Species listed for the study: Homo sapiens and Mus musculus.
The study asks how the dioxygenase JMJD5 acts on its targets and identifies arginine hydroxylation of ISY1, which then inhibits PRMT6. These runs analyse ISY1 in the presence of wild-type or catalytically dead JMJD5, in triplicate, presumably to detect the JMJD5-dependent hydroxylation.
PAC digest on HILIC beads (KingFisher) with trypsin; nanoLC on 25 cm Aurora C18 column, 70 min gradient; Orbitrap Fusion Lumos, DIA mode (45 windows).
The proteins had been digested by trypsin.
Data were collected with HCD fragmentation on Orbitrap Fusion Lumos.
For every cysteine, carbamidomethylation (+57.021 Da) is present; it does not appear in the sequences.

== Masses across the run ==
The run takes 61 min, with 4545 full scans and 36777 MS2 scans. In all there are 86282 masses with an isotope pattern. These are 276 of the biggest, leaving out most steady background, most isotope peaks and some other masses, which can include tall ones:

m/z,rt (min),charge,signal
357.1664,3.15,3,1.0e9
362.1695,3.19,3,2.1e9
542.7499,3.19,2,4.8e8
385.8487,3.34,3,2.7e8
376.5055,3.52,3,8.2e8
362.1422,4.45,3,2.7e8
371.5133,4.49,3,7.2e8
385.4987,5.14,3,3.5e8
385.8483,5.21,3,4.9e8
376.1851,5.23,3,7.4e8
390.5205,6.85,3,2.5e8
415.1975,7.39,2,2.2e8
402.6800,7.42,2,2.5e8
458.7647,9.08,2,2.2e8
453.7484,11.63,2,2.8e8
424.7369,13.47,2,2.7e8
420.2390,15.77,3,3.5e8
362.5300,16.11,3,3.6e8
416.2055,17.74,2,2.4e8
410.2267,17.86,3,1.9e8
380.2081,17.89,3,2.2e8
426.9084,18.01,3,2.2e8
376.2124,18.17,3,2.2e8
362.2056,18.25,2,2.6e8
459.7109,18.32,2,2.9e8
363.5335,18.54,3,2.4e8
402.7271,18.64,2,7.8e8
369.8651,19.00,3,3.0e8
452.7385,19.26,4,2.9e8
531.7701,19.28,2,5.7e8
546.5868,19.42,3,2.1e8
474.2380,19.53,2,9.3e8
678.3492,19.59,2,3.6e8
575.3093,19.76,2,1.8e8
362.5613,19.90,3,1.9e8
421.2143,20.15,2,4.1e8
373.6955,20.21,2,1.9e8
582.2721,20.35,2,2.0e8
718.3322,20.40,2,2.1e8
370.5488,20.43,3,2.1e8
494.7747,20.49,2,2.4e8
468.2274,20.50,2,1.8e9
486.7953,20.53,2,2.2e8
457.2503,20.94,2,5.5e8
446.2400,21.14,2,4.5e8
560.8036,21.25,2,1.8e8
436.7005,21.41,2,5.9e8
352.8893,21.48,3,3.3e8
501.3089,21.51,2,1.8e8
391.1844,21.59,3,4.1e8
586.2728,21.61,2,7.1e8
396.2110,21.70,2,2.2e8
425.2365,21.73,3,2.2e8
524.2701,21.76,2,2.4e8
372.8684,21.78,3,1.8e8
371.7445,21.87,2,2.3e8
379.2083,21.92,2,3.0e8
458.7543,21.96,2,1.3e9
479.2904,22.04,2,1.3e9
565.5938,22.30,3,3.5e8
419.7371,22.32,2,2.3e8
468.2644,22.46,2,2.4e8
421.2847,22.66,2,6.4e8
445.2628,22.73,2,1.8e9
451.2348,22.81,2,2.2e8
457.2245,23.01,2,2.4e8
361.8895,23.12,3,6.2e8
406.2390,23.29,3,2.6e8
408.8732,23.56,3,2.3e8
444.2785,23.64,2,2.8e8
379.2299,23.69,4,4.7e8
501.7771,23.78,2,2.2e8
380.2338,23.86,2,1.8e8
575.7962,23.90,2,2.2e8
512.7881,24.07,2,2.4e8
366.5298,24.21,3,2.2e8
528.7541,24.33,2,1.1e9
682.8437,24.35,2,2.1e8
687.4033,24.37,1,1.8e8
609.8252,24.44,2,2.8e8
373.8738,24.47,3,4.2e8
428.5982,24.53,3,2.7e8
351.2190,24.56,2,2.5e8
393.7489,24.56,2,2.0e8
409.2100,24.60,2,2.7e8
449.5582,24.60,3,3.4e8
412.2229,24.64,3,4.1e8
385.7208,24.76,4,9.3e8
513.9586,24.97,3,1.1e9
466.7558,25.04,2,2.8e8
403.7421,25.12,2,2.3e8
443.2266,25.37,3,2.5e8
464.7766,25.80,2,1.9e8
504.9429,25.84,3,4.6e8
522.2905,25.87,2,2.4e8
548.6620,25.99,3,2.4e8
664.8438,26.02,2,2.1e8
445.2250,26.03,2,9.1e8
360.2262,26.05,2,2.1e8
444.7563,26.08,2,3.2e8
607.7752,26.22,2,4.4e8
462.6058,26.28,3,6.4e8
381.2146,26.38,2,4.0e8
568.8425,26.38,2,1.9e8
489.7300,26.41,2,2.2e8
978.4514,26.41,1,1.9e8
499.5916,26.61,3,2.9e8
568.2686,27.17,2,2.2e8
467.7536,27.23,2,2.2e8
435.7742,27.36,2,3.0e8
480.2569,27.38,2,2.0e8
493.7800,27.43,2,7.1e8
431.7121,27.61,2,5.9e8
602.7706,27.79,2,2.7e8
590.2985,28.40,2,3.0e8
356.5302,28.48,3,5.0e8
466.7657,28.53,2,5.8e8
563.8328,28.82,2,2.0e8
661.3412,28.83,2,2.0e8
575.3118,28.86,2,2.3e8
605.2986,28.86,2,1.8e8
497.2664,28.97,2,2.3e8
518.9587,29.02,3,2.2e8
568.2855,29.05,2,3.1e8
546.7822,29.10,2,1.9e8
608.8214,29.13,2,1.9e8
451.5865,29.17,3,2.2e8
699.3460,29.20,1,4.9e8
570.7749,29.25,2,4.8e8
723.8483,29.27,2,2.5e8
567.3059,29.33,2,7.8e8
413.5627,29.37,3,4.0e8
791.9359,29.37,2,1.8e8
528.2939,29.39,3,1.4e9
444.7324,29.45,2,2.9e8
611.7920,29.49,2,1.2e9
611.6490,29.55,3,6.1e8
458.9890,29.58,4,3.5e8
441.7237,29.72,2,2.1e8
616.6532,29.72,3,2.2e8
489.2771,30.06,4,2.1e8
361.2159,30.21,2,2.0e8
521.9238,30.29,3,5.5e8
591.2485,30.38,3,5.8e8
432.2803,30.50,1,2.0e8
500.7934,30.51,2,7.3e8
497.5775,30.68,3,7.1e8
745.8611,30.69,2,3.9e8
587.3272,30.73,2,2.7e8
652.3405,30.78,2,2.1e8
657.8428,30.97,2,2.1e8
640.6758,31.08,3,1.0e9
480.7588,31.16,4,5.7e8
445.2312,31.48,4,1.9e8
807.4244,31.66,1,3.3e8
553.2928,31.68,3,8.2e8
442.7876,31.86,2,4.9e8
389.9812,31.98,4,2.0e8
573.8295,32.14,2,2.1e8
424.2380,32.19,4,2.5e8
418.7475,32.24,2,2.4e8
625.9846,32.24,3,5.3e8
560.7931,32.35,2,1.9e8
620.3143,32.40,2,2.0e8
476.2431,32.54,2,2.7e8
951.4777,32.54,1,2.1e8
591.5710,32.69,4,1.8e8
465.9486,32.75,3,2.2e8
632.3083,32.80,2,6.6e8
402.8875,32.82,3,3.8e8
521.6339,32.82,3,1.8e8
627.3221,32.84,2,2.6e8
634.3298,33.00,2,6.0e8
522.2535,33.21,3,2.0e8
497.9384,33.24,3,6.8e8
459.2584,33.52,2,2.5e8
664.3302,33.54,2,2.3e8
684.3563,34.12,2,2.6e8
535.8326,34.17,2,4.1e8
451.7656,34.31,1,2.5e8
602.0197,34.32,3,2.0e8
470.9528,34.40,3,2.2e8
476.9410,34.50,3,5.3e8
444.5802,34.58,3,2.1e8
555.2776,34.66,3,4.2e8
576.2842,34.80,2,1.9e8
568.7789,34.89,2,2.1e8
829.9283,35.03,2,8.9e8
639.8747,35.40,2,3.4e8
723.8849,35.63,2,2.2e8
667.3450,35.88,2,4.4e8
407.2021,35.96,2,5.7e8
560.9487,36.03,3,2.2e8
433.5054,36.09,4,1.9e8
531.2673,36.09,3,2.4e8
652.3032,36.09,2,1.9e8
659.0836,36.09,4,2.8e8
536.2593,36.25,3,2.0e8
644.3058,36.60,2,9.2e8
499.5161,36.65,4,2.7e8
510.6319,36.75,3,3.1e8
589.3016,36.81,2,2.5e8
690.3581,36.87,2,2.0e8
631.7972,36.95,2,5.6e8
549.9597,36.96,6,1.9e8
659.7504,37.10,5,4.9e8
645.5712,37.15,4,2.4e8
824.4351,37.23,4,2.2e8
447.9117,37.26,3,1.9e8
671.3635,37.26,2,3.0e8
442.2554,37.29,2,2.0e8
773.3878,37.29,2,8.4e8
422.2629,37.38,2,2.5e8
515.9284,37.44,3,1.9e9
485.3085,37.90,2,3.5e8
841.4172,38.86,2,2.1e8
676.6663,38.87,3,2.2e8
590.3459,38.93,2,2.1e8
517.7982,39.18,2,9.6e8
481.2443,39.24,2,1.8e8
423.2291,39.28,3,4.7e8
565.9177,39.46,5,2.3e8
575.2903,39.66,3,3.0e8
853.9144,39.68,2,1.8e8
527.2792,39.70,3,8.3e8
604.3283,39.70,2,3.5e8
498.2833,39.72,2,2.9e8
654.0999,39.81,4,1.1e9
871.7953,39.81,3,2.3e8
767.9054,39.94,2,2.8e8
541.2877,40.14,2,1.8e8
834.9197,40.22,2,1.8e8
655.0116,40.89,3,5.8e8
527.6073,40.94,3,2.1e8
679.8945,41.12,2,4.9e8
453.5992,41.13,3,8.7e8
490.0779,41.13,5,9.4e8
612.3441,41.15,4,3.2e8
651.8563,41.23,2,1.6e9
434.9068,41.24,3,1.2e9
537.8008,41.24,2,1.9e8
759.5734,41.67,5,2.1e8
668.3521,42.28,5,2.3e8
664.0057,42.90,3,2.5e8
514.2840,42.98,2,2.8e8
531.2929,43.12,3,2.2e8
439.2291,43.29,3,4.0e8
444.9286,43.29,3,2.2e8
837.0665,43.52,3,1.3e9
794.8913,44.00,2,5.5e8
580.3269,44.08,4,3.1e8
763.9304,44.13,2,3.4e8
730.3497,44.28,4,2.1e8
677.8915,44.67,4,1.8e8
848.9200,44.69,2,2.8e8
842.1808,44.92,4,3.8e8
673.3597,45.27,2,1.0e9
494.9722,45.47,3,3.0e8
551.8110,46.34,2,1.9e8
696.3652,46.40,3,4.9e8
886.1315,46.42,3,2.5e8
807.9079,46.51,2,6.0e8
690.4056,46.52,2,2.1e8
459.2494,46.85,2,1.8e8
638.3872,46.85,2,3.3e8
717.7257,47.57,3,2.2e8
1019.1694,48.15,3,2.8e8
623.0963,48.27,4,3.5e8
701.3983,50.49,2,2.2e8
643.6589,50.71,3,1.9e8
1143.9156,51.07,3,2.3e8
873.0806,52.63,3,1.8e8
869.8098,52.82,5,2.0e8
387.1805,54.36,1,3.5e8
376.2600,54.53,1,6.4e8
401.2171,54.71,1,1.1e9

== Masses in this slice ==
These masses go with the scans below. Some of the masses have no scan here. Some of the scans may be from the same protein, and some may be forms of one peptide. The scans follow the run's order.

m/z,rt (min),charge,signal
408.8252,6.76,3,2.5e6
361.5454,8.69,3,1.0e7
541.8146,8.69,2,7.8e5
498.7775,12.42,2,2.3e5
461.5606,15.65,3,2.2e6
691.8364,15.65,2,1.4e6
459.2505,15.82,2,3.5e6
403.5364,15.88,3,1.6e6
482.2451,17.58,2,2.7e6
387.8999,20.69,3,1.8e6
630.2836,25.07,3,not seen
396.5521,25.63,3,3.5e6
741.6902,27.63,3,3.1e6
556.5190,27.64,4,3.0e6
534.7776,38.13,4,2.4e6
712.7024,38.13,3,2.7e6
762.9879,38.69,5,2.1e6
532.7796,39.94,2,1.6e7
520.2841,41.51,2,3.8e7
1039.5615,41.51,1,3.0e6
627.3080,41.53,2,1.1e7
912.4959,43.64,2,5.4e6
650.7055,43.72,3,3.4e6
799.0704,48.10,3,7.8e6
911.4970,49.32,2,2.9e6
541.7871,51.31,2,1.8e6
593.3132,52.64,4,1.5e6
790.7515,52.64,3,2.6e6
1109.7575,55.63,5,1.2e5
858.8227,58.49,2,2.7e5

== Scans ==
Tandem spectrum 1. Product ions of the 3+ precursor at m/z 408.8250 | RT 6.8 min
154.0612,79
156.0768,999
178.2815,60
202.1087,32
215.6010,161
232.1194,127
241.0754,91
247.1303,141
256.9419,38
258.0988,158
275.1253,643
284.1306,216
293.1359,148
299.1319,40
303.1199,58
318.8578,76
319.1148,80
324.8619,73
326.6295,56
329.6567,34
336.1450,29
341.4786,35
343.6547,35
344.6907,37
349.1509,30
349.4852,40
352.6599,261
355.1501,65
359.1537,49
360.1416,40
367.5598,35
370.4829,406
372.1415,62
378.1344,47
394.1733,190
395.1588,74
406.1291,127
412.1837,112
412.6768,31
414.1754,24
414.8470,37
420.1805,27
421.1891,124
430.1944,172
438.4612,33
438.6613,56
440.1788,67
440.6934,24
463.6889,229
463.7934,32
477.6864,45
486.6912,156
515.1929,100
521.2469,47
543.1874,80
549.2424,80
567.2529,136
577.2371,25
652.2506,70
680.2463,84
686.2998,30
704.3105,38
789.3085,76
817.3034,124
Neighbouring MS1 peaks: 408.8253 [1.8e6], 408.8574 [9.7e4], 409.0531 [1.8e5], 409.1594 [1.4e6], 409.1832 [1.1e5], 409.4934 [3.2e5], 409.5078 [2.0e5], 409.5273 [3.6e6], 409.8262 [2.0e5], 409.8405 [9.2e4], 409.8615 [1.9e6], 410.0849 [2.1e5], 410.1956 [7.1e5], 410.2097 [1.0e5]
Assignments: none made
Sequence: unassigned

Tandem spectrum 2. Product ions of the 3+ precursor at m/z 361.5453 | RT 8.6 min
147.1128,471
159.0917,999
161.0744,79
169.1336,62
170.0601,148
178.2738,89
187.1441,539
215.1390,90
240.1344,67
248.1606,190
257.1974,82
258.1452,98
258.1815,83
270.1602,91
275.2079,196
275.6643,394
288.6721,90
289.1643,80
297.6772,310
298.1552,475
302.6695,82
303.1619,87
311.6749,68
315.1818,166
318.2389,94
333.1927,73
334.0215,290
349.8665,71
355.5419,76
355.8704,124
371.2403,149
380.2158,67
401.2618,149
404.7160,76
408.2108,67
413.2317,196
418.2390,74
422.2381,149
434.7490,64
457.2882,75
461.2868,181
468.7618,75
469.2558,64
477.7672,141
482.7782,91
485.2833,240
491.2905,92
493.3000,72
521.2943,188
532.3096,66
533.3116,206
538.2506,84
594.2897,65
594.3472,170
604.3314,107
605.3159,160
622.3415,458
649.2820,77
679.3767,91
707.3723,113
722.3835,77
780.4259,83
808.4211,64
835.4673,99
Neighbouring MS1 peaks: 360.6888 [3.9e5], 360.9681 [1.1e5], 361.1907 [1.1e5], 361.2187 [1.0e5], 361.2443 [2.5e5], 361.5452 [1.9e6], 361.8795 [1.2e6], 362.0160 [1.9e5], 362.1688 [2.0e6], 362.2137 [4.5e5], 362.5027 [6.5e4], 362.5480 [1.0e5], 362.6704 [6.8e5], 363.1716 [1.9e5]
Assignments: y1 +K 147.11, y2 +K 275.21, y3 +W 461.29, y6^2 +RNH 434.75, y7^2 +L 491.29, b2 +TL 215.14, b3 +R 371.24, b4 +N 485.28, b5 +H 622.34, b5^2 311.67, b6 +W 808.42, b6^2 404.72, b7^2 +K 468.76, y2-H2O 257.20, y2-NH3 258.18, y7-NH3^2 482.78, b5-H2O 604.33, b5-NH3 605.32, b5-H2O^2 302.67, b5-NH3^2 303.16, a2 187.14, a4 457.29, a5 594.35, a6 780.43, parent-H2O^3 355.54, parent-NH3^3 355.87, int WK 315.18, int RNH 408.21, int LRNH 521.29, int RNHW 594.29, imm. W 159.09
Sequence: TLRNHWKK [99%]
Protein: Acylglycerol kinase, mitochondrial (AGK, Q53H12)

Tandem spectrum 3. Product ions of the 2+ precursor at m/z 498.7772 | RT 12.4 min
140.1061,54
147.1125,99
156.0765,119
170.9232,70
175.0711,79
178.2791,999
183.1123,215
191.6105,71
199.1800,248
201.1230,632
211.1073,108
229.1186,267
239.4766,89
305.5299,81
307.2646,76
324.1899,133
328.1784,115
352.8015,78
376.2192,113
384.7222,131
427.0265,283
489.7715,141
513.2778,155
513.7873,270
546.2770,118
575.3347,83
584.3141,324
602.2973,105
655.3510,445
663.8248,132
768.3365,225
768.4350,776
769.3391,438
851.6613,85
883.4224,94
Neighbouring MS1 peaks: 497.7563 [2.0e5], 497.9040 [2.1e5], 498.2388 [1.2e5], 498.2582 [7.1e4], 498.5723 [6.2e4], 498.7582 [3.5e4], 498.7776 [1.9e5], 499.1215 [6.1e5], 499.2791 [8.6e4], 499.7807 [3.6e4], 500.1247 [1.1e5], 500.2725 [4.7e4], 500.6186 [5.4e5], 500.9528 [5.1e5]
Assignments: y1 +K 147.11, y3 +TQ 376.22, y4 +H 513.28, y5 +A 584.31, y6 +A 655.35, y6^2 328.18, y7 +L 768.44, y7^2 384.72, b2 +EV 229.12, b2-H2O 211.11, b3-H2O 324.19, a2 201.12, parent-H2O^2 489.77
Sequence: EVLAAHTQK [99%]
Protein: Period circadian protein homolog 2 (PER2, O15055)

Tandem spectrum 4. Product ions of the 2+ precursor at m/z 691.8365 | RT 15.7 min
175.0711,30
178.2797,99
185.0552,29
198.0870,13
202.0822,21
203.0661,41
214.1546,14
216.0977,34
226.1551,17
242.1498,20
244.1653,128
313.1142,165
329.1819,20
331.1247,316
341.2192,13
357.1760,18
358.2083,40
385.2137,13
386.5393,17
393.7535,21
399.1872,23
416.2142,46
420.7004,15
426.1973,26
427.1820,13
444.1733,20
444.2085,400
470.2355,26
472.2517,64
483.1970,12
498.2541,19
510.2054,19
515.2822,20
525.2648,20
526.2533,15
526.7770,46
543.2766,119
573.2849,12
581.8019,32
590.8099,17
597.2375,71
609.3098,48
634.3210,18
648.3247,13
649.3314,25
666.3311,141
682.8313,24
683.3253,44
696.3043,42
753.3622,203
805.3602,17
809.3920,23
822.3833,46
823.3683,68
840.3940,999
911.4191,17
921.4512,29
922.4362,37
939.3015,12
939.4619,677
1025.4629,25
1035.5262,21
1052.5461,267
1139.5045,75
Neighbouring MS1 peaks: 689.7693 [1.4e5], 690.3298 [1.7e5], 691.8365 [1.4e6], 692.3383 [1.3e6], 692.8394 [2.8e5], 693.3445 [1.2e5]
Assignments: y2 +PK 244.17, y3 +N 358.21, y4 +N 472.25, y5 +H 609.31, y6 +G 666.33, y7 +S 753.36, y8 +S 840.39, y8^2 420.70, y9 +V 939.46, y9^2 470.24, y10 +L 1052.55, y10^2 526.78, y11^2 +Q 590.81, y12^2 +S 634.32, b2 +DS 203.07, b3 +Q 331.12, b4 +L 444.21, b5 +V 543.28, b9 911.42, b10 +N 1025.46, b11 +N 1139.50, y2-H2O 226.16, y8-H2O 822.38, y8-NH3 823.37, y9-H2O 921.45, y9-NH3 922.44, y10-NH3 1035.53, y11-H2O^2 581.80, b2-H2O 185.06, b3-H2O 313.11, b4-H2O 426.20, b4-NH3 427.18, b5-H2O 525.26, b5-NH3 526.25, a2 175.07, a4 416.21, a5 515.28, parent-H2O^2 682.83, parent-NH3^2 683.33, int SQ-H2O 198.09, int QL-CO 214.15, int SQ 216.10, int QL 242.15, int SQL 329.18, int QLV 341.22
Sequence: DSQLVSSGHNNPK [99%]
Protein: AF4/FMR2 family member 3 (AFF3, P51826)

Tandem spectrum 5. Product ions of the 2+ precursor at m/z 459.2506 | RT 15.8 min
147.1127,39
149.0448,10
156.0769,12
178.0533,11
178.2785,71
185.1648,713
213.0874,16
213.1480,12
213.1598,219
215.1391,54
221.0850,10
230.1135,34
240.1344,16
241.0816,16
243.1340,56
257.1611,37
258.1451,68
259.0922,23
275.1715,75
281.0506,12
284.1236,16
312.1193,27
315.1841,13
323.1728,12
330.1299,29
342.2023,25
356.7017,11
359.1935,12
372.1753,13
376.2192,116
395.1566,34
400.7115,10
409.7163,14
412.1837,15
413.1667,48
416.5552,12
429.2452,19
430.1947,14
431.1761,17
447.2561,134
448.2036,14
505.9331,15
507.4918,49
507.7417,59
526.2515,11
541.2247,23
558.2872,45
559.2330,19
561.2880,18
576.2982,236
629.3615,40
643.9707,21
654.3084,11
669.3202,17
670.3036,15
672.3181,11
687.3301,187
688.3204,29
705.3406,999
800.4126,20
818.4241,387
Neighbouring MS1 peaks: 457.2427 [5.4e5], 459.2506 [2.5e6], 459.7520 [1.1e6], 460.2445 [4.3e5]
Assignments: y1 +K 147.11, y2 +Q 275.17, y3 +T 376.22, y4 +A 447.26, y5 +E 576.30, y6 +E 705.34, y7 +L 818.42, y7^2 409.72, b2 +VL 213.16, b3 +E 342.20, y2-H2O 257.16, y2-NH3 258.15, y3-NH3 359.19, y4-H2O 429.25, y5-H2O 558.29, y6-H2O 687.33, y6-NH3 688.32, y7-H2O 800.41, y7-H2O^2 400.71, a2 185.16, int LE-CO 215.14, int TQ 230.11, int EE-H2O 241.08, int LE 243.13, int EE 259.09, int EEA-H2O 312.12, int EEA 330.13, int LEE 372.18, int EATQ 430.19, int EEAT 431.18
Sequence: VLEEATQK [99%]
Protein: Tyrosine-protein phosphatase non-receptor type 21 (PTPN21, Q16825)

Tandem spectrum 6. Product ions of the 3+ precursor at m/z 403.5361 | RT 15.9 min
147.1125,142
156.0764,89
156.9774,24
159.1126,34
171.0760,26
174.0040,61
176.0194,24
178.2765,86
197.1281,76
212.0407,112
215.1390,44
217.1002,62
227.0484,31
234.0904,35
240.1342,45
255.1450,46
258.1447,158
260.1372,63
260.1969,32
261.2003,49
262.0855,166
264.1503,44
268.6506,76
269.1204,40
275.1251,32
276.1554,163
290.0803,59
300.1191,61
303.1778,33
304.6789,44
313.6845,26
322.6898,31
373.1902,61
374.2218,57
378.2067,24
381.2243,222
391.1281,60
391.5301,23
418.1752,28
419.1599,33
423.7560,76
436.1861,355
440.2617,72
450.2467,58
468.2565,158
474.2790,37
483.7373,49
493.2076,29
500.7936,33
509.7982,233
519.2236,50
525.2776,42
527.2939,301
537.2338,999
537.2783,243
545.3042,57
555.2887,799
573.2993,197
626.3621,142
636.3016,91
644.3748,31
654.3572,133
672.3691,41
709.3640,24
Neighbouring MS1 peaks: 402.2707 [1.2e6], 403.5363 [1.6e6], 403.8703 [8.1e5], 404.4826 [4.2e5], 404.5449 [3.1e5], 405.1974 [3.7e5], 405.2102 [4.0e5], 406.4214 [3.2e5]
Assignments: y1 +K 147.11, y2 +E 276.16, y3 +C 436.19, y4 +T 537.23, y4^2 269.12, y5 +V 636.30, y8^2 +RSS 483.74, b5 573.30, b6 +V 672.37, y2-H2O 258.14, y3-H2O 418.18, y3-NH3 419.16, y4-H2O 519.22, b3-H2O 381.22, b4-H2O 468.26, b5-H2O 555.29, b6-H2O 654.36, b7-H2O^2 378.21, a2 215.14, a5 545.30, a6 644.37, int TC-CO 234.09, int TC 262.09, int CE 290.08, int TCE 391.13
Sequence: ELRSSVTCEK [99%]
Protein: AF4/FMR2 family member 3 (AFF3, P51826)

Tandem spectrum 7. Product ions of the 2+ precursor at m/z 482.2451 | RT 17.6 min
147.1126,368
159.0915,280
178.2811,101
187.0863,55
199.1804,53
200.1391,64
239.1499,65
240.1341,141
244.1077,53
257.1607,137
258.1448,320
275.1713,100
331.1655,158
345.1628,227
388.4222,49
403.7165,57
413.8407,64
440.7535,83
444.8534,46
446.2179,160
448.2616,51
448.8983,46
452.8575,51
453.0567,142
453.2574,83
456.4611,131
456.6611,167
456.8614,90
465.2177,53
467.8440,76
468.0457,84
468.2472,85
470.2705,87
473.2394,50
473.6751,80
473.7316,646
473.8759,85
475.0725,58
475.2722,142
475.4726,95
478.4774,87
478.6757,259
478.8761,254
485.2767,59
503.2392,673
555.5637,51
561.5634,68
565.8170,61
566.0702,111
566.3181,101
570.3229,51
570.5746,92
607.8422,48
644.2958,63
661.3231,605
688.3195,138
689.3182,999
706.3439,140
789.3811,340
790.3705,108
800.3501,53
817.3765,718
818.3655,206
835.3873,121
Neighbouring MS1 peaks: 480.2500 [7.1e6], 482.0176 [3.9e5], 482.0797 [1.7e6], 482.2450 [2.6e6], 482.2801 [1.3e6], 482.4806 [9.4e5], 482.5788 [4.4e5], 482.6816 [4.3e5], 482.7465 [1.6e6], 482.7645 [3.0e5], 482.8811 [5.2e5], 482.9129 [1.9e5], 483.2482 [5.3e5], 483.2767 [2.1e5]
Assignments: y1 +K 147.11, y2 +Q 275.17, b4 446.22, b5 +G 503.24, b6 +W 689.32, b6^2 345.16, b7 +Q 817.38, y2-H2O 257.16, y2-NH3 258.14, b7-NH3 800.35, a6 661.32, a7 789.38, parent-H2O^2 473.24, parent-NH3^2 473.73, int GW 244.11, imm. W 159.09
Sequence: RGTMGWQK [98%]
Protein: AF4/FMR2 family member 3 (AFF3, P51826)

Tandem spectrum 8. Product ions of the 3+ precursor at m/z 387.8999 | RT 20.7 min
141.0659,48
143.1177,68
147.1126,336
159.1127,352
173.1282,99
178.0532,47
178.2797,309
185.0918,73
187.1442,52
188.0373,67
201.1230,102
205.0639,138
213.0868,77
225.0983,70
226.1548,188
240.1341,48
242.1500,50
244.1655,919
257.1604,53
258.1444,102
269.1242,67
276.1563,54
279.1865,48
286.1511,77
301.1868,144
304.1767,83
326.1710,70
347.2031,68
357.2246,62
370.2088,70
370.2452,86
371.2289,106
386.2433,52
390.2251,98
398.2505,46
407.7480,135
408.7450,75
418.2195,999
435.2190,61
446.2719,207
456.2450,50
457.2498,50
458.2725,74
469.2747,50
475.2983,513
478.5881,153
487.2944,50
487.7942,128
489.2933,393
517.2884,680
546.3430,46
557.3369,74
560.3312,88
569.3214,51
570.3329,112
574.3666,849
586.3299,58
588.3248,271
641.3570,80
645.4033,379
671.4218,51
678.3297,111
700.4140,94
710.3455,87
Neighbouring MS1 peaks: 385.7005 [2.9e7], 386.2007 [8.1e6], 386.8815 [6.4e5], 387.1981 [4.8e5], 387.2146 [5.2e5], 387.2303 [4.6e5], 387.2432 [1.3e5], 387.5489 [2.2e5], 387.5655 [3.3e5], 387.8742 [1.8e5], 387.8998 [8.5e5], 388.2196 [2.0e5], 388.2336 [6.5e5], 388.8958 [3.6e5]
Assignments: y1 +K 147.11, y4 +TRA 475.30, y5 +V 574.37, y6 +A 645.40, b2 +RF 304.18, b3 +N 418.22, b4 +V 517.29, b5 +A 588.32, y2-NH3 201.12, y3-NH3 357.22, y4-NH3 458.27, y5-NH3 557.34, b5-NH3^2 286.15, a3 390.23, a4 489.29, a5 560.33, int VAVT 371.23
Sequence: RFNVAVTRAK [99%]
Protein: Helicase MOV-10 (MOV10, Q9HCE1)

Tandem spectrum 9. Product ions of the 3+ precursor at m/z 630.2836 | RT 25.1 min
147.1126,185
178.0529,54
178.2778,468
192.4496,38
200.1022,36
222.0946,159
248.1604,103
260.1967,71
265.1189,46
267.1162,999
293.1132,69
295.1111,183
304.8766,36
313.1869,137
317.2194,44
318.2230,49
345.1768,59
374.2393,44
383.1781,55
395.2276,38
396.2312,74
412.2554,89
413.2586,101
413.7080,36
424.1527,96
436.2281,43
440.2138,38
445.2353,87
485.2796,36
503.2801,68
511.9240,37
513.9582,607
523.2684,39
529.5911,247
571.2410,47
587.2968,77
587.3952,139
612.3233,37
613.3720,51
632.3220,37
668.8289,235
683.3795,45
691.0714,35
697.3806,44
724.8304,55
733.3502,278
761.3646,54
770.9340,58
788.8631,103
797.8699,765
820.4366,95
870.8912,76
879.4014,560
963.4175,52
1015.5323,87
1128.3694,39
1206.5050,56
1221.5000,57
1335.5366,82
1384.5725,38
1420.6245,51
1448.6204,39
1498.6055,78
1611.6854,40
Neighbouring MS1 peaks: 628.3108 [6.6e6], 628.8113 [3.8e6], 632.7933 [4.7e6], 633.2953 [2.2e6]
Assignments: y1 +K 147.11, y2 +I 260.20, y3 +N 374.24, y4 +E 503.28, y5 +E 632.32, y6 +E 761.36, y8^2 +RQ 523.27, y9^2 +Q 587.30, y10^2 +Y 668.83, y11^2 +E 733.35, y12^2 +E 797.87, y13^2 +Y 879.40, b2 +MY 295.11, b3 +E 424.15, y11-NH3^2 724.83, y12-H2O^2 788.86, y13-NH3^2 870.89, a2 267.12, int YE-CO 265.12, int YE 293.11
Sequence: MYEEYQRQEEENIK [99%]
Protein: Neurobeachin (NBEA, Q8NFP9)

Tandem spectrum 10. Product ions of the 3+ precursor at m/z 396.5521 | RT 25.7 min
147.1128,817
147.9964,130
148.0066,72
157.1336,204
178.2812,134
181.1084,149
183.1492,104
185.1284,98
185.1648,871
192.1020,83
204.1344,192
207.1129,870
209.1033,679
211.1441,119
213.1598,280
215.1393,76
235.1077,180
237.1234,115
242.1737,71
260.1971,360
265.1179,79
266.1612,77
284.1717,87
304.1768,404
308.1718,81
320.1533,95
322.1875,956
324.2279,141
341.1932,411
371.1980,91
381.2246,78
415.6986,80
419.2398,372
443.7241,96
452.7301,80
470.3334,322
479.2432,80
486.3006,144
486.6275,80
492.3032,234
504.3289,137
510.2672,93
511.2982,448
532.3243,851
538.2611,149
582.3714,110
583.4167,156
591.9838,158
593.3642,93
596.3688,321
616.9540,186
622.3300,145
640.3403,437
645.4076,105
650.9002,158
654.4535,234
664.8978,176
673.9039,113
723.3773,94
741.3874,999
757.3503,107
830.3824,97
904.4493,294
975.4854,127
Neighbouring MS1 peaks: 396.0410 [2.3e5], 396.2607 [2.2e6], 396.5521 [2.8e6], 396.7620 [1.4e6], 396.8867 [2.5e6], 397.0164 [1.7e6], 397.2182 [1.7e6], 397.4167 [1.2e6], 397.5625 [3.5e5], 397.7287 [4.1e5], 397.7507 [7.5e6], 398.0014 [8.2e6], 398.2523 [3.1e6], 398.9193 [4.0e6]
Assignments: y1 +K 147.11, y2 +G 204.13, y3 +H 341.19, y5 +GL 511.30, y6 +E 640.34, y7 +T 741.39, y7^2 371.20, y8 +Y 904.45, y8^2 452.73, y9 +A 975.49, b2 +VL 213.16, y6-H2O 622.33, y7-H2O 723.38, y8-H2O^2 443.72, y9-H2O^2 479.24, a2 185.16, int GLH 308.17
Sequence: VLAYTEGLHGK [99%]
Protein: Neurobeachin (NBEA, Q8NFP9)
Further peaks fit a co-eluting peptide: HAIPIIK, charge 2, m/z 396.26; its peaks: b2 209.10, y2 260.20, b3 322.19, b4 419.24, y4 470.33, b5 532.32, y5 583.42, b6 645.41, y6 654.45

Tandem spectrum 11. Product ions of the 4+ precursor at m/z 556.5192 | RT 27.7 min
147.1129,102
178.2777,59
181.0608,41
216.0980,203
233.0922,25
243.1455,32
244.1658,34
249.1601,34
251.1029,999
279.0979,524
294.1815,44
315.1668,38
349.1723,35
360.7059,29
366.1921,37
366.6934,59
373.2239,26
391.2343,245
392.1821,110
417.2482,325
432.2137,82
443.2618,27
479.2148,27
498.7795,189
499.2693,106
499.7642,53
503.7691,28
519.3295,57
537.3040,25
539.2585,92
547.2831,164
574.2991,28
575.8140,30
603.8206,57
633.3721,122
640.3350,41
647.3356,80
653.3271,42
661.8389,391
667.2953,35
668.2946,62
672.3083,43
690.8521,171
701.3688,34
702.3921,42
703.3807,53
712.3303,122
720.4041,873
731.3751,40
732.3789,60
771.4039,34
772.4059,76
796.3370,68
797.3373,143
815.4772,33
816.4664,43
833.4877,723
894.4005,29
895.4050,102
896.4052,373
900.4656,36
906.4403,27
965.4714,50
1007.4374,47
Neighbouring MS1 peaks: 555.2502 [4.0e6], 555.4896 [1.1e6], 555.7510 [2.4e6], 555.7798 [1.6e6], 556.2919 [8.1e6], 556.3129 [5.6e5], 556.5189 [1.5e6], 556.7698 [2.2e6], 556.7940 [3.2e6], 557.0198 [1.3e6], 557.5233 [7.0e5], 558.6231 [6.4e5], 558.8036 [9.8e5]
Assignments: y1 +K 147.11, y10^2 547.28, y11^2 +I 603.82, y12^2 +S 647.34, y13^2 +S 690.85, b7 712.33
Sequence: IHTTSDGMSSISERDLASSTK [90%]
Protein: Neurobeachin (NBEA, Q8NFP9)
Further peaks fit a co-eluting peptide: DYLSNKPFK, charge 2, m/z 556.29; its peaks: b2 279.10, y2 294.18, y3 391.23, b3 392.18, b4 479.21, y4 519.33, y5 633.37, y6 720.40, y7 833.49, b8 965.47

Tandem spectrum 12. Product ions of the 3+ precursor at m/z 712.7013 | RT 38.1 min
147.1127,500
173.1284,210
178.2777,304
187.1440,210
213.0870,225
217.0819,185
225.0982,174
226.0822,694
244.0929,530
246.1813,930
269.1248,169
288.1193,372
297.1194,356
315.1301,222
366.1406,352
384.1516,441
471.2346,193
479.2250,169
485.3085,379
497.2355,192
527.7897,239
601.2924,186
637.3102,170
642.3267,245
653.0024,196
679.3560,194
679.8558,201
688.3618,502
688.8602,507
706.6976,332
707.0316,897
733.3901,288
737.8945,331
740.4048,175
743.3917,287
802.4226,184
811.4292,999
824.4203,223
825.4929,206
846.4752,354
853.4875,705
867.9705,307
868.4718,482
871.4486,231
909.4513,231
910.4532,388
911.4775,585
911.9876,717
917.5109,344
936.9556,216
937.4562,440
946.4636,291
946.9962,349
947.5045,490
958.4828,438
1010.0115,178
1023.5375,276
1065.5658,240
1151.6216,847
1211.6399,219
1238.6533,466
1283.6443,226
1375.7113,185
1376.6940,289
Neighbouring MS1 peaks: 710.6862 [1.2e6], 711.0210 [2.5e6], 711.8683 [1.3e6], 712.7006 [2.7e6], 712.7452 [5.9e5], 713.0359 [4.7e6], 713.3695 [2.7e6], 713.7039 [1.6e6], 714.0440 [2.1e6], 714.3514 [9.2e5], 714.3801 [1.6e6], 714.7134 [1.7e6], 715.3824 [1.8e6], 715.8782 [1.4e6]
Assignments: y1 +K 147.11, y2 +V 246.18, y6 733.39, y7 +L 846.48, y8 +A 917.51, y9^2 +H 527.79, y10 +P 1151.62, y11 +S 1238.65, y12 +H 1375.71, y12^2 688.36, y13^2 +V 737.89, y14^2 +F 811.43, y15^2 +I 867.97, b2 +EN 244.09, b3 +A 315.13, b15^2 824.42, y12-H2O^2 679.36, y14-H2O^2 802.42, b2-H2O 226.08, b3-H2O 297.12, b4-H2O 384.15, b5-H2O 497.24, b11-H2O^2 601.29, b17-H2O^2 936.96, b17-NH3^2 937.46, parent-H2O^3 706.70, parent-NH3^3 707.03, int HS 225.10, int FVHS 471.23, y12-H2O^2+i 679.86, y12^2+i 688.86, y15^2+i 868.47
Sequence: ENASIFVHSPHALMLQDVK [99%]
Protein: Neurobeachin (NBEA, Q8NFP9)
Further peaks fit a co-eluting peptide: APSRQISLPDLSQEEPQLK, charge 3, m/z 712.71; its peaks: y4 485.31, b7 740.40, y6 743.39, b8 853.49, y7 871.45, y8 958.48, b10 1065.57, y11 1283.64

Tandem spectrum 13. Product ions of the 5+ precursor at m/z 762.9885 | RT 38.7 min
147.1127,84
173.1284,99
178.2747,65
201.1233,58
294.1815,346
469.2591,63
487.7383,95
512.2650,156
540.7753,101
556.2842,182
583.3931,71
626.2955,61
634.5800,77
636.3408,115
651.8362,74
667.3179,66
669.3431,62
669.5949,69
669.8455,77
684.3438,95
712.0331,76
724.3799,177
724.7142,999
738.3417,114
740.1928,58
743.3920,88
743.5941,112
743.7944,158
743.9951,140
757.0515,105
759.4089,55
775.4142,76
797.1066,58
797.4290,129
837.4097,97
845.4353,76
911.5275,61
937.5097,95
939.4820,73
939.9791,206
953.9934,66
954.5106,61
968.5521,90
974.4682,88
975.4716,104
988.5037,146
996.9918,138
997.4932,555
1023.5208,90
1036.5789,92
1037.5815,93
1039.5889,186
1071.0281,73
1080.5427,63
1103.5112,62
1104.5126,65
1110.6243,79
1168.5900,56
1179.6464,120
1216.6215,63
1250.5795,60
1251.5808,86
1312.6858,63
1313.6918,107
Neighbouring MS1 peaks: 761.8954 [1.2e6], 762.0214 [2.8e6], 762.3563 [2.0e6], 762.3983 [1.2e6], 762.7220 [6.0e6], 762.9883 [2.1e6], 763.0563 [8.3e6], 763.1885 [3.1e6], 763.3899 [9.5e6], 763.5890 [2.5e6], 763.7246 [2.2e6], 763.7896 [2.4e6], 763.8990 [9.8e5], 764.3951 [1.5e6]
Assignments: none made
Sequence: no reliable match

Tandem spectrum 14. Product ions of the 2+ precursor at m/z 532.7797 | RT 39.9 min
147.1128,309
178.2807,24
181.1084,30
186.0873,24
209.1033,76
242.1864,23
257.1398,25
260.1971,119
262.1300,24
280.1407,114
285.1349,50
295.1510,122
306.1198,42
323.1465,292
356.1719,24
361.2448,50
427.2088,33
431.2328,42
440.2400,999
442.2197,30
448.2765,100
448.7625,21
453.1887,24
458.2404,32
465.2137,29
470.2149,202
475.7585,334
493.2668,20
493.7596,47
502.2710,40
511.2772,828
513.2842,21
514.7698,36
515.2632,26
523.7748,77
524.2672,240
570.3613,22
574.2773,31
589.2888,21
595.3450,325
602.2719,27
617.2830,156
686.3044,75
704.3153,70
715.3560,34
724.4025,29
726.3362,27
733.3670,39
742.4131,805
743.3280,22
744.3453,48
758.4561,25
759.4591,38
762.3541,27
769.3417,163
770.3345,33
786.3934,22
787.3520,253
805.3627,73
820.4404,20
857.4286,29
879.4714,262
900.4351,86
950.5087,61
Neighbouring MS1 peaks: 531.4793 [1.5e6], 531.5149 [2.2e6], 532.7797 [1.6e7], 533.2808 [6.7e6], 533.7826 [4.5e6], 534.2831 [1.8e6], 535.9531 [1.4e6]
Assignments: y1 +K 147.11, y2 +L 260.20, y3 +T 361.24, y4 +S 448.28, y5 +F 595.35, y6 +F 742.41, y7 +H 879.47, y7^2 440.24, y8 +A 950.51, y8^2 475.76, b2 +[+43.0058]-AA 186.09, b3 +H 323.15, b4 +F 470.21, b5 +F 617.28, b6 +S 704.32, b7 +T 805.36, y2-H2O 242.19, y6-H2O 724.40, y7-H2O^2 431.23, b6-H2O 686.30, b7-H2O 787.35, b8-H2O 900.44, a3 295.15, a4 442.22, a5 589.29, parent-H2O^2 523.77, parent-NH3^2 524.27, int AH-CO 181.11, int AH 209.10, int HF-CO 257.14, int HF 285.13, int AHF 356.17
Sequence: [+43.0058]-AAHFFSTLK [90%]
Protein: Acylglycerol kinase, mitochondrial (AGK, Q53H12)

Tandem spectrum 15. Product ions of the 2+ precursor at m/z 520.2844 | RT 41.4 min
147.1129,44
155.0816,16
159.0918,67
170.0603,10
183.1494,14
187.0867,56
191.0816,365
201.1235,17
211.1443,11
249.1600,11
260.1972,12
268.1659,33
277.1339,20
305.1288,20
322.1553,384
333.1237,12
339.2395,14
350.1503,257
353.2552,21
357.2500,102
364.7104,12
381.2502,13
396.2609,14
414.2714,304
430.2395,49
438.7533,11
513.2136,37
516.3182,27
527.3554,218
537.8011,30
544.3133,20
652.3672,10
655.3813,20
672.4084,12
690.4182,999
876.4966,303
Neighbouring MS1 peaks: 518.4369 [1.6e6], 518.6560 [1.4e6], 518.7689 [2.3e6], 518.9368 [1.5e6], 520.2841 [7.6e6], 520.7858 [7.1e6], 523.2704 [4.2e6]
Assignments: y1 +K 147.11, y2 +L 260.20, y3 +P 357.25, y4 +G 414.27, y5 +L 527.36, y6 +Y 690.42, y7 +W 876.50, y7^2 438.75, b2 +YW 350.15, b3 +Y 513.21, y3-H2O 339.24, y4-H2O 396.26, y7-NH3^2 430.24, a2 322.16, int GP 155.08, int PL-CO 183.15, int PL 211.14, int LGP 268.17, int LGPL 381.25, imm. W 159.09
Sequence: YWYLGPLK [99%]
Protein: Acylglycerol kinase, mitochondrial (AGK, Q53H12)

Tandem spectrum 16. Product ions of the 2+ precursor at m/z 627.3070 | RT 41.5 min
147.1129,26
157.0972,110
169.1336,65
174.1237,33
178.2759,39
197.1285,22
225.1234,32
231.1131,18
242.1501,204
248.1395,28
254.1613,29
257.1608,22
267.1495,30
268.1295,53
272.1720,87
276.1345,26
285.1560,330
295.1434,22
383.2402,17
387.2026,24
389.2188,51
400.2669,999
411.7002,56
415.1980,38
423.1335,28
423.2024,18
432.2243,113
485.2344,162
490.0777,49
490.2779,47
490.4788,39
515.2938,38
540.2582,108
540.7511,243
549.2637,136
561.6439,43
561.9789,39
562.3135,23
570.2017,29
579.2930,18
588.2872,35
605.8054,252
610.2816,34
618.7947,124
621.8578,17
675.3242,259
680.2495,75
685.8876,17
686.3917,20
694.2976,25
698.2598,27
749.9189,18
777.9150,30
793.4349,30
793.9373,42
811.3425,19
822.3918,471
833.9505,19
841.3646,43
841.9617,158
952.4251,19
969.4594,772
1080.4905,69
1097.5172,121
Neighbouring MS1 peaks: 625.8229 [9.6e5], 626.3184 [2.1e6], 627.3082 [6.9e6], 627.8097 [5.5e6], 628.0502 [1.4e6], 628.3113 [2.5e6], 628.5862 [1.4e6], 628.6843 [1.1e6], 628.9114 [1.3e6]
Assignments: y1 +K 147.11, y3 +PR 400.27, y4 +D 515.29, y5 +C 675.32, y6 +F 822.39, y6^2 411.70, y7 +F 969.46, y7^2 485.23, y8 +Q 1097.52, y8^2 549.26, b1 +[+43.0058]-L 157.10, b2 +Q 285.16, b3 +F 432.22, b4 +F 579.29, y3-NH3 383.24, y8-NH3 1080.49, y8-H2O^2 540.26, y8-NH3^2 540.75, b2-NH3 268.13, b3-NH3 415.20, a2 257.16, parent-NH3^2 618.79, int QF-CO 248.14, int PR 254.16, int FF-CO 267.15, int QF 276.13, int FF 295.14, int FCD 423.13, int QFF 423.20, int FFCD 570.20
Sequence: [+43.0058]-LQFFCDPRK [70%]; else another sequence or form [30%]
Protein: Acylglycerol kinase, mitochondrial (AGK, Q53H12), if the peptide is right

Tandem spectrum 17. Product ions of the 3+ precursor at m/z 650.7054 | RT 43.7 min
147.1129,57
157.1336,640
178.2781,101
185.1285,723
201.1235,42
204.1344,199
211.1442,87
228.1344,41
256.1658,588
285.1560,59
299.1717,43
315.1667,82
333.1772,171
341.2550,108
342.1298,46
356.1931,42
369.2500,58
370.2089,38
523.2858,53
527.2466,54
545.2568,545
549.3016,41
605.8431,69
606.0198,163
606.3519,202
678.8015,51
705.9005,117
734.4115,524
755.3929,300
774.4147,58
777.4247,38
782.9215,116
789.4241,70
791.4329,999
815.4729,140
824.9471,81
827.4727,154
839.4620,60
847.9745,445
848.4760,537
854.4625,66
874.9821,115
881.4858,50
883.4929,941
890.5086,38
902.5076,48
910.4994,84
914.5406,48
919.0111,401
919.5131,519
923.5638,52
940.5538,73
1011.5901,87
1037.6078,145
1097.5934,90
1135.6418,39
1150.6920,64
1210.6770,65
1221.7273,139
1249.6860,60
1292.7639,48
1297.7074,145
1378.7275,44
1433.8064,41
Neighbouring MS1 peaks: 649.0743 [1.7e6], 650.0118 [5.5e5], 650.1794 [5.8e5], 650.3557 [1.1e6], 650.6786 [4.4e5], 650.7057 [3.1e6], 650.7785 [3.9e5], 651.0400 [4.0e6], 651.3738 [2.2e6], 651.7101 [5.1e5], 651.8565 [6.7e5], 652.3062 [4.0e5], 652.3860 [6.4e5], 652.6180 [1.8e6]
Assignments: y1 +K 147.11, y2 +G 204.13, y3 +E 333.18, y5 +PD 545.26, y7 +PL 755.39, y8 +V 854.46, y10 +SR 1097.59, y10^2 549.30, y11 +L 1210.68, y11^2 605.84, y12 +S 1297.71, y13^2 +L 705.90, y14^2 +G 734.41, y15^2 +N 791.43, y16^2 +L 847.97, y17^2 +A 883.49, y18^2 +A 919.01, b2 +LA 185.13, b3 +A 256.17, b4 +L 369.25, b10 940.55, b13 +RVP 1292.76, b18^2 902.51, y3-H2O 315.17, y5-H2O 527.25, y15-NH3^2 782.92, y16-NH3^2 839.46, y17-NH3^2 874.98, y18-NH3^2 910.50, b6-NH3 523.29, a2 157.13, a4 341.26, int LS 201.12, int PL 211.14, int LN 228.13, int LNG 285.16, int ALN 299.17, int PDE 342.13, int ALNG 356.19, int AALN 370.21, y16^2+i 848.48, y18^2+i 919.51
Sequence: LAALNGLSLSRVPLPDEGK [99%]
Protein: Tyrosine-protein phosphatase non-receptor type 21 (PTPN21, Q16825)

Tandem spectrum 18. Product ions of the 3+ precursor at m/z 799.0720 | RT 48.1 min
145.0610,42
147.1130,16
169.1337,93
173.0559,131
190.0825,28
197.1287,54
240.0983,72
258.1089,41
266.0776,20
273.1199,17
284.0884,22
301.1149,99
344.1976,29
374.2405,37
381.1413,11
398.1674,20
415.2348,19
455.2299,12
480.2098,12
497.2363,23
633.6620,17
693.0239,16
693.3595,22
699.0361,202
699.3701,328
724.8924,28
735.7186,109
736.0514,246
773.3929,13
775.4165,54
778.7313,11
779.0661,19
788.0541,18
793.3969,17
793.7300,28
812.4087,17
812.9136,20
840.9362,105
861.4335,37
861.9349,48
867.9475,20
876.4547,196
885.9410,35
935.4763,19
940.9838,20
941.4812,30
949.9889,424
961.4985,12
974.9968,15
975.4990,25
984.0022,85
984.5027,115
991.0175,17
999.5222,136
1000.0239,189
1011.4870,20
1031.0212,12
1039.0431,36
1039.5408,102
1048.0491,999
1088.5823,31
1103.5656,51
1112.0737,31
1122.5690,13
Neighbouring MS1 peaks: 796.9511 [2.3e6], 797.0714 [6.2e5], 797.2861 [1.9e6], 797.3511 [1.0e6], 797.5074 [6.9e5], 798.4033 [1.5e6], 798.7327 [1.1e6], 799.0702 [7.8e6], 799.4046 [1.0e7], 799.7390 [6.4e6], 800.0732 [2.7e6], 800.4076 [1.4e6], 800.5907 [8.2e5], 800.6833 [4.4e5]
Assignments: y1 +K 147.11, y4 +AGV 374.24, y10 1122.57, y13^2 +GLR 724.89, y14^2 +T 775.42, y15^2 +M 840.94, y16^2 +A 876.45, y17^2 +F 949.99, y18^2 +V 999.52, y19^2 +P 1048.05, y19^3 699.04, y20^2 +Q 1112.07, b1 +[+43.0058]-E 173.06, b2 +Q 301.11, b3 +P 398.17, b4 +V 497.24, b17^2 1011.49, y16-NH3^2 867.95, y17-H2O^2 940.98, y17-NH3^2 941.48, y18-NH3^2 991.02, y19-H2O^2 1039.04, y19-NH3^2 1039.54, y20-NH3^2 1103.57, b2-NH3 284.09, b3-NH3 381.14, b4-NH3 480.21, a1 145.06, a2 273.12, parent-NH3^3 793.40, int PV-CO 169.13, int PV 197.13, int PVF 344.20, int PVFA 415.23, y19^3+i 699.37, parent-NH3^3+i 793.73, y18^2+i 1000.02
Sequence: [+43.0058]-EQPVFAMTGLRWGSFRDAGVK [90%]
Protein: Acylglycerol kinase, mitochondrial (AGK, Q53H12)

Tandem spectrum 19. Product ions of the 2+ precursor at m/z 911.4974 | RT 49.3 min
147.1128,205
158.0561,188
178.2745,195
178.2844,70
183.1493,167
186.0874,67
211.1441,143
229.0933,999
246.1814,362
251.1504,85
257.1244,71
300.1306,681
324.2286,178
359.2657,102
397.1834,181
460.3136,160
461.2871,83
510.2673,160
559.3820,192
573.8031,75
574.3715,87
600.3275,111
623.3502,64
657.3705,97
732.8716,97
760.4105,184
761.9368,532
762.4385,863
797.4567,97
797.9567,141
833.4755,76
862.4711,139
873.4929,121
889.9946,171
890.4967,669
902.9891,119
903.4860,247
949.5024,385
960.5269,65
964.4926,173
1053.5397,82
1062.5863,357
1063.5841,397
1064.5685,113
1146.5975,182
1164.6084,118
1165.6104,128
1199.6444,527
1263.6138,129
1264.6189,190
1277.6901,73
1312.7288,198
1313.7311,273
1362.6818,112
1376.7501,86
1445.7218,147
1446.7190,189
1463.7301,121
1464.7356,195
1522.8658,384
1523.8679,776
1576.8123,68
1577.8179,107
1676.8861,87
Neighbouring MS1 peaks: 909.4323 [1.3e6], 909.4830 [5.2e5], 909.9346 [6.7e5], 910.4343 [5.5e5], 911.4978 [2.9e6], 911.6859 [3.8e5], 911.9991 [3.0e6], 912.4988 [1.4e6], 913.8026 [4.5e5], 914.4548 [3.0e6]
Assignments: y1 +K 147.11, y2 +V 246.18, y3 +I 359.27, y4 +T 460.31, y5 +V 559.38, y8 +GMD 862.47, y9 +S 949.50, y10 +L 1062.59, y11 +H 1199.64, y11^2 600.33, y12 +L 1312.73, y14 +PI 1522.87, y14^2 761.94, y15^2 +A 797.46, b1 +[+43.0058]-N 158.06, b2 +A 229.09, b3 +A 300.13, b4 +P 397.18, b5 +I 510.27, b6 +L 623.35, b7 +H 760.41, b8 +L 873.49, b9 +S 960.53, b12 +GMD 1263.61, b13 +V 1362.68, b14 +T 1463.73, b15 +I 1576.81, b14-H2O 1445.72, parent-NH3^2 902.99, int PI-CO 183.15, int PI 211.14, int LH 251.15, int PIL 324.23, int PILH 461.29, int PILHL 574.37, y14^2+i 762.44, y15^2+i 797.96, parent-NH3^2+i 903.49, y10+i 1063.58, b12+i 1264.62, y12+i 1313.73, b14-H2O+i 1446.72, b14+i 1464.74, b15+i 1577.82
Sequence: [+43.0058]-NAAPILHLSGMDVTIVK [85%]; else another sequence or form [15%]
Protein: Acylglycerol kinase, mitochondrial (AGK, Q53H12)

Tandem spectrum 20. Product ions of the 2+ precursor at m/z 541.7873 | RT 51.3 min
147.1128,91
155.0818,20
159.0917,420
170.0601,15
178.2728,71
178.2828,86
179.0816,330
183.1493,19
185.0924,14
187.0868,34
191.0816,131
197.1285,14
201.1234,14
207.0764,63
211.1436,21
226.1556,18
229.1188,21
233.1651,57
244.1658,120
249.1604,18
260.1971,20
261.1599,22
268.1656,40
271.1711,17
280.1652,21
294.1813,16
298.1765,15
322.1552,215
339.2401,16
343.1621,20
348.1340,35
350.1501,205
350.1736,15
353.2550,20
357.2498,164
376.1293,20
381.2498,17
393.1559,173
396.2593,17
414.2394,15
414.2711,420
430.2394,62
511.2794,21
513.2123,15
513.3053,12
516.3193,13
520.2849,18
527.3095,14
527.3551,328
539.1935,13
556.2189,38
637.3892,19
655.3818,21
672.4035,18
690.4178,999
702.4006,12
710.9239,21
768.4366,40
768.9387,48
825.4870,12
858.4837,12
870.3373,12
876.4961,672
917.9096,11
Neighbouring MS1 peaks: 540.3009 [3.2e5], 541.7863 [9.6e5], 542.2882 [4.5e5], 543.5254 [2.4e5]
Compared with scan 15, the neutral mass is about 43.01 Da heavier. Recurring here: that scan's y1, y2, y3, y4, y5, y6 and y7. Shifted by that mass: scan 15's b2 to 393.16, b3 to 556.22.
Assignments: y1 +K 147.11, y2 +L 260.20, y3 +P 357.25, y4 +G 414.27, y5 +L 527.36, y6 +Y 690.42, y7 +W 876.50, b1 +[+43.0058]-Y 207.08, b2 +W 393.16, b3 +Y 556.22, y3-H2O 339.24, y4-H2O 396.26, y7-NH3^2 430.24, a1 179.08, int GP 155.08, int PL-CO 183.15, int PL 211.14, int LGP 268.17, int WY-CO 322.16, int WY 350.15, int LGPL 381.25, imm. W 159.09
Sequence: [+43.0058]-YWYLGPLK [80%]; else another sequence or form [20%]
Protein: Acylglycerol kinase, mitochondrial (AGK, Q53H12), if the peptide is right

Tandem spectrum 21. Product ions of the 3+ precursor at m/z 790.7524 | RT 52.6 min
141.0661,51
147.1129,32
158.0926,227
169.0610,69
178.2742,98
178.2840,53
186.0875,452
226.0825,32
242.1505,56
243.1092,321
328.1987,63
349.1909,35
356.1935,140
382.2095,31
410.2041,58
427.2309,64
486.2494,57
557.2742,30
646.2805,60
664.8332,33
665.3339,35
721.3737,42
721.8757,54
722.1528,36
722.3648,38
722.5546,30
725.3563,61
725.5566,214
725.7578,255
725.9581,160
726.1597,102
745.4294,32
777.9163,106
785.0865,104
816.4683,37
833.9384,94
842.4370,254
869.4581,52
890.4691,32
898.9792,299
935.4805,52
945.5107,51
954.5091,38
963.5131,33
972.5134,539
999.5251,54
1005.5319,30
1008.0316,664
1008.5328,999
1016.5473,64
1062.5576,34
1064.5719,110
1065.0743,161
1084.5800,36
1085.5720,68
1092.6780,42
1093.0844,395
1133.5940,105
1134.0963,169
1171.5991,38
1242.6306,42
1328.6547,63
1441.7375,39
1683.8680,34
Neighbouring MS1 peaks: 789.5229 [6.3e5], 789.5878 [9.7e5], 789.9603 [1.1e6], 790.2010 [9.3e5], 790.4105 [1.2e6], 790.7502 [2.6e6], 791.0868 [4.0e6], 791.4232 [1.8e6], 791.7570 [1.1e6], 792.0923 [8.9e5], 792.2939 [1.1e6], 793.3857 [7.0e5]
Assignments: y1 +K 147.11, y3 +AM 349.19, y4 +H 486.25, y5 +C 646.28, y9 1085.57, y11 +NE 1328.65, y11^2 664.83, y12 +I 1441.74, y12^2 721.37, y13^2 +L 777.92, y14 +E 1683.87, y14^2 842.44, y15^2 +I 898.98, y16^2 +F 972.51, y17^2 +A 1008.03, y18^2 +L 1064.57, y19^2 +G 1093.08, b2 +NA 186.09, b3 +G 243.11, b4 +L 356.19, b5 +A 427.23, y15-NH3^2 890.47, y16-H2O^2 963.51, y17-NH3^2 999.53, y19-NH3^2 1084.58, b2-NH3 169.06, b3-NH3 226.08, b5-NH3 410.20, b6-NH3 557.27, a2 158.09, a4 328.20, int AGL 242.15, y11^2+i 665.33, y12^2+i 721.88, y17^2+i 1008.53, y18^2+i 1065.07
Sequence: NAGLAFIELINEGRLLCHAMK [99%]
Protein: Neurobeachin (NBEA, Q8NFP9)

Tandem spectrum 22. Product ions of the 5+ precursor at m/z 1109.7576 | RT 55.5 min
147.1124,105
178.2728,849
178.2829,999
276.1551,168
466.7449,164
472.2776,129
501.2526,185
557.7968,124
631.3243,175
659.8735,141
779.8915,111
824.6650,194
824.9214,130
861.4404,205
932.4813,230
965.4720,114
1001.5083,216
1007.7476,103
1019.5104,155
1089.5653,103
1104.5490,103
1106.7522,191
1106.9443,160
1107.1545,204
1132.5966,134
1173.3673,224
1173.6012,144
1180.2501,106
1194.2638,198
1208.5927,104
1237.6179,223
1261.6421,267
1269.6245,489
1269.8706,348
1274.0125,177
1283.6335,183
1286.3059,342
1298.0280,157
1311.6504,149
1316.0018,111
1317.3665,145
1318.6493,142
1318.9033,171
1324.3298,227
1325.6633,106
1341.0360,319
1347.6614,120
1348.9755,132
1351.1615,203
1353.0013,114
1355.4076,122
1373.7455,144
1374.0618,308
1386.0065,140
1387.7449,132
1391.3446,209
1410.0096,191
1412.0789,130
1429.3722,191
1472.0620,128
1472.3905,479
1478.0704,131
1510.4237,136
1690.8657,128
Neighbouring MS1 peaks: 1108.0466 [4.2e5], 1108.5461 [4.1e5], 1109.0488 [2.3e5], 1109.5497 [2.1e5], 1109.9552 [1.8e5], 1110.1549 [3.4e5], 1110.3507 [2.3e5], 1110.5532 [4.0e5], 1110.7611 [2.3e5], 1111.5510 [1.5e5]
Assignments: none made
Sequence: no confident match

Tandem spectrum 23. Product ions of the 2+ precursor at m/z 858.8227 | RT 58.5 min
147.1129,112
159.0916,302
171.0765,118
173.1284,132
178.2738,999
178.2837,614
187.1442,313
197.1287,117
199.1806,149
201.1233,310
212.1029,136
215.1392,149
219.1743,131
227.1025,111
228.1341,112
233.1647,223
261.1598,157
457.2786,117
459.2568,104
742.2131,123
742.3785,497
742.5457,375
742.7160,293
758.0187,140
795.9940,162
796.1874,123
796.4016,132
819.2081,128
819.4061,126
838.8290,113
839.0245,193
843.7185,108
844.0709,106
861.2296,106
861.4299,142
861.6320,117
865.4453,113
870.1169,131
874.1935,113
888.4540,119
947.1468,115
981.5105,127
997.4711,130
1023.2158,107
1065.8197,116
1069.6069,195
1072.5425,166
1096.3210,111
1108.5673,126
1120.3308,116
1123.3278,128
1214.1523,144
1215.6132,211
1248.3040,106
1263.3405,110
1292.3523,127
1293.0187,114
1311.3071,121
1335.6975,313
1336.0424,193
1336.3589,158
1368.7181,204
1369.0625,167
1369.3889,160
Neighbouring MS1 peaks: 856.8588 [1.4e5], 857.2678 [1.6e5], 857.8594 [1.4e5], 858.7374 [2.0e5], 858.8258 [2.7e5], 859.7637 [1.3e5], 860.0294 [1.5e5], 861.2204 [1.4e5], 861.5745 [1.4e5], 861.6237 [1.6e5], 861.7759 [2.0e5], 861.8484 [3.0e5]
Assignments: none made
Sequence: none found

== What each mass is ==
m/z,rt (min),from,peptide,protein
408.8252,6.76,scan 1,no label,-
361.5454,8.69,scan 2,TLRNHWKK,AGK
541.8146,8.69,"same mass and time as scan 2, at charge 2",TLRNHWKK,AGK
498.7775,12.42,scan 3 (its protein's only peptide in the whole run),EVLAAHTQK,PER2 (rests on one peptide)
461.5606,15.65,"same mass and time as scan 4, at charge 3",DSQLVSSGHNNPK,AFF3
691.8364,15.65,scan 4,DSQLVSSGHNNPK,AFF3
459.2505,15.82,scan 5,VLEEATQK,PTPN21
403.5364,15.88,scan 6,ELRSSVTCEK,AFF3
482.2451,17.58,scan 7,RGTMGWQK,AFF3
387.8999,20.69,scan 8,RFNVAVTRAK,MOV10
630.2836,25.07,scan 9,MYEEYQRQEEENIK,NBEA
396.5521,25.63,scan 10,VLAYTEGLHGK,NBEA
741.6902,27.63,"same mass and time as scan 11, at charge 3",IHTTSDGMSSISERDLASSTK,NBEA
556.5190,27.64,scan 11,IHTTSDGMSSISERDLASSTK,NBEA
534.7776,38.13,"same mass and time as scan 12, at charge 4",ENASIFVHSPHALMLQDVK,NBEA
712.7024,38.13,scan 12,ENASIFVHSPHALMLQDVK,NBEA
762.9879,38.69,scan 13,no label,-
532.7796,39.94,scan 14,[+43.0058]-AAHFFSTLK,AGK
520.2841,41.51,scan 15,YWYLGPLK,AGK
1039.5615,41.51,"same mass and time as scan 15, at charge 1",YWYLGPLK,AGK
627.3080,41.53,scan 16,[+43.0058]-LQFFCDPRK (uncertain),"AGK, if the peptide is right"
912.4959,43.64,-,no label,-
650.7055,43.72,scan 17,LAALNGLSLSRVPLPDEGK,PTPN21
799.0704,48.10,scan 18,[+43.0058]-EQPVFAMTGLRWGSFRDAGVK,AGK
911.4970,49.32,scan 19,[+43.0058]-NAAPILHLSGMDVTIVK,AGK
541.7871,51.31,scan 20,[+43.0058]-YWYLGPLK (uncertain),"AGK, if the peptide is right"
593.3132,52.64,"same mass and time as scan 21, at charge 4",NAGLAFIELINEGRLLCHAMK,NBEA
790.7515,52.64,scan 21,NAGLAFIELINEGRLLCHAMK,NBEA
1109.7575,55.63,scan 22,no label,-
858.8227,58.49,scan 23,no label,-

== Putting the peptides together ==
- Scans 2, 14, 15, 18 and 19: 5 peptides of Acylglycerol kinase, mitochondrial (AGK, Q53H12). These scans cover residues 7-14, 83-99, 200-220, 224-231 and 234-242 of its 422 residues. Scans 16 and 20 may belong here too.
- Scans 4, 6 and 7: 3 peptides of AF4/FMR2 family member 3 (AFF3, P51826). These scans cover residues 143-150, 335-347 and 640-649 of its 1226 residues.
- Scans 5 and 17: 2 peptides of Tyrosine-protein phosphatase non-receptor type 21 (PTPN21, Q16825). These scans cover residues 180-187 and 854-872 of its 1174 residues.
- Scans 9, 10, 11, 12 and 21: 5 peptides of Neurobeachin (NBEA, Q8NFP9). These scans cover residues 464-482, 961-974, 1210-1230, 1955-1975 and 2196-2206 of its 2946 residues.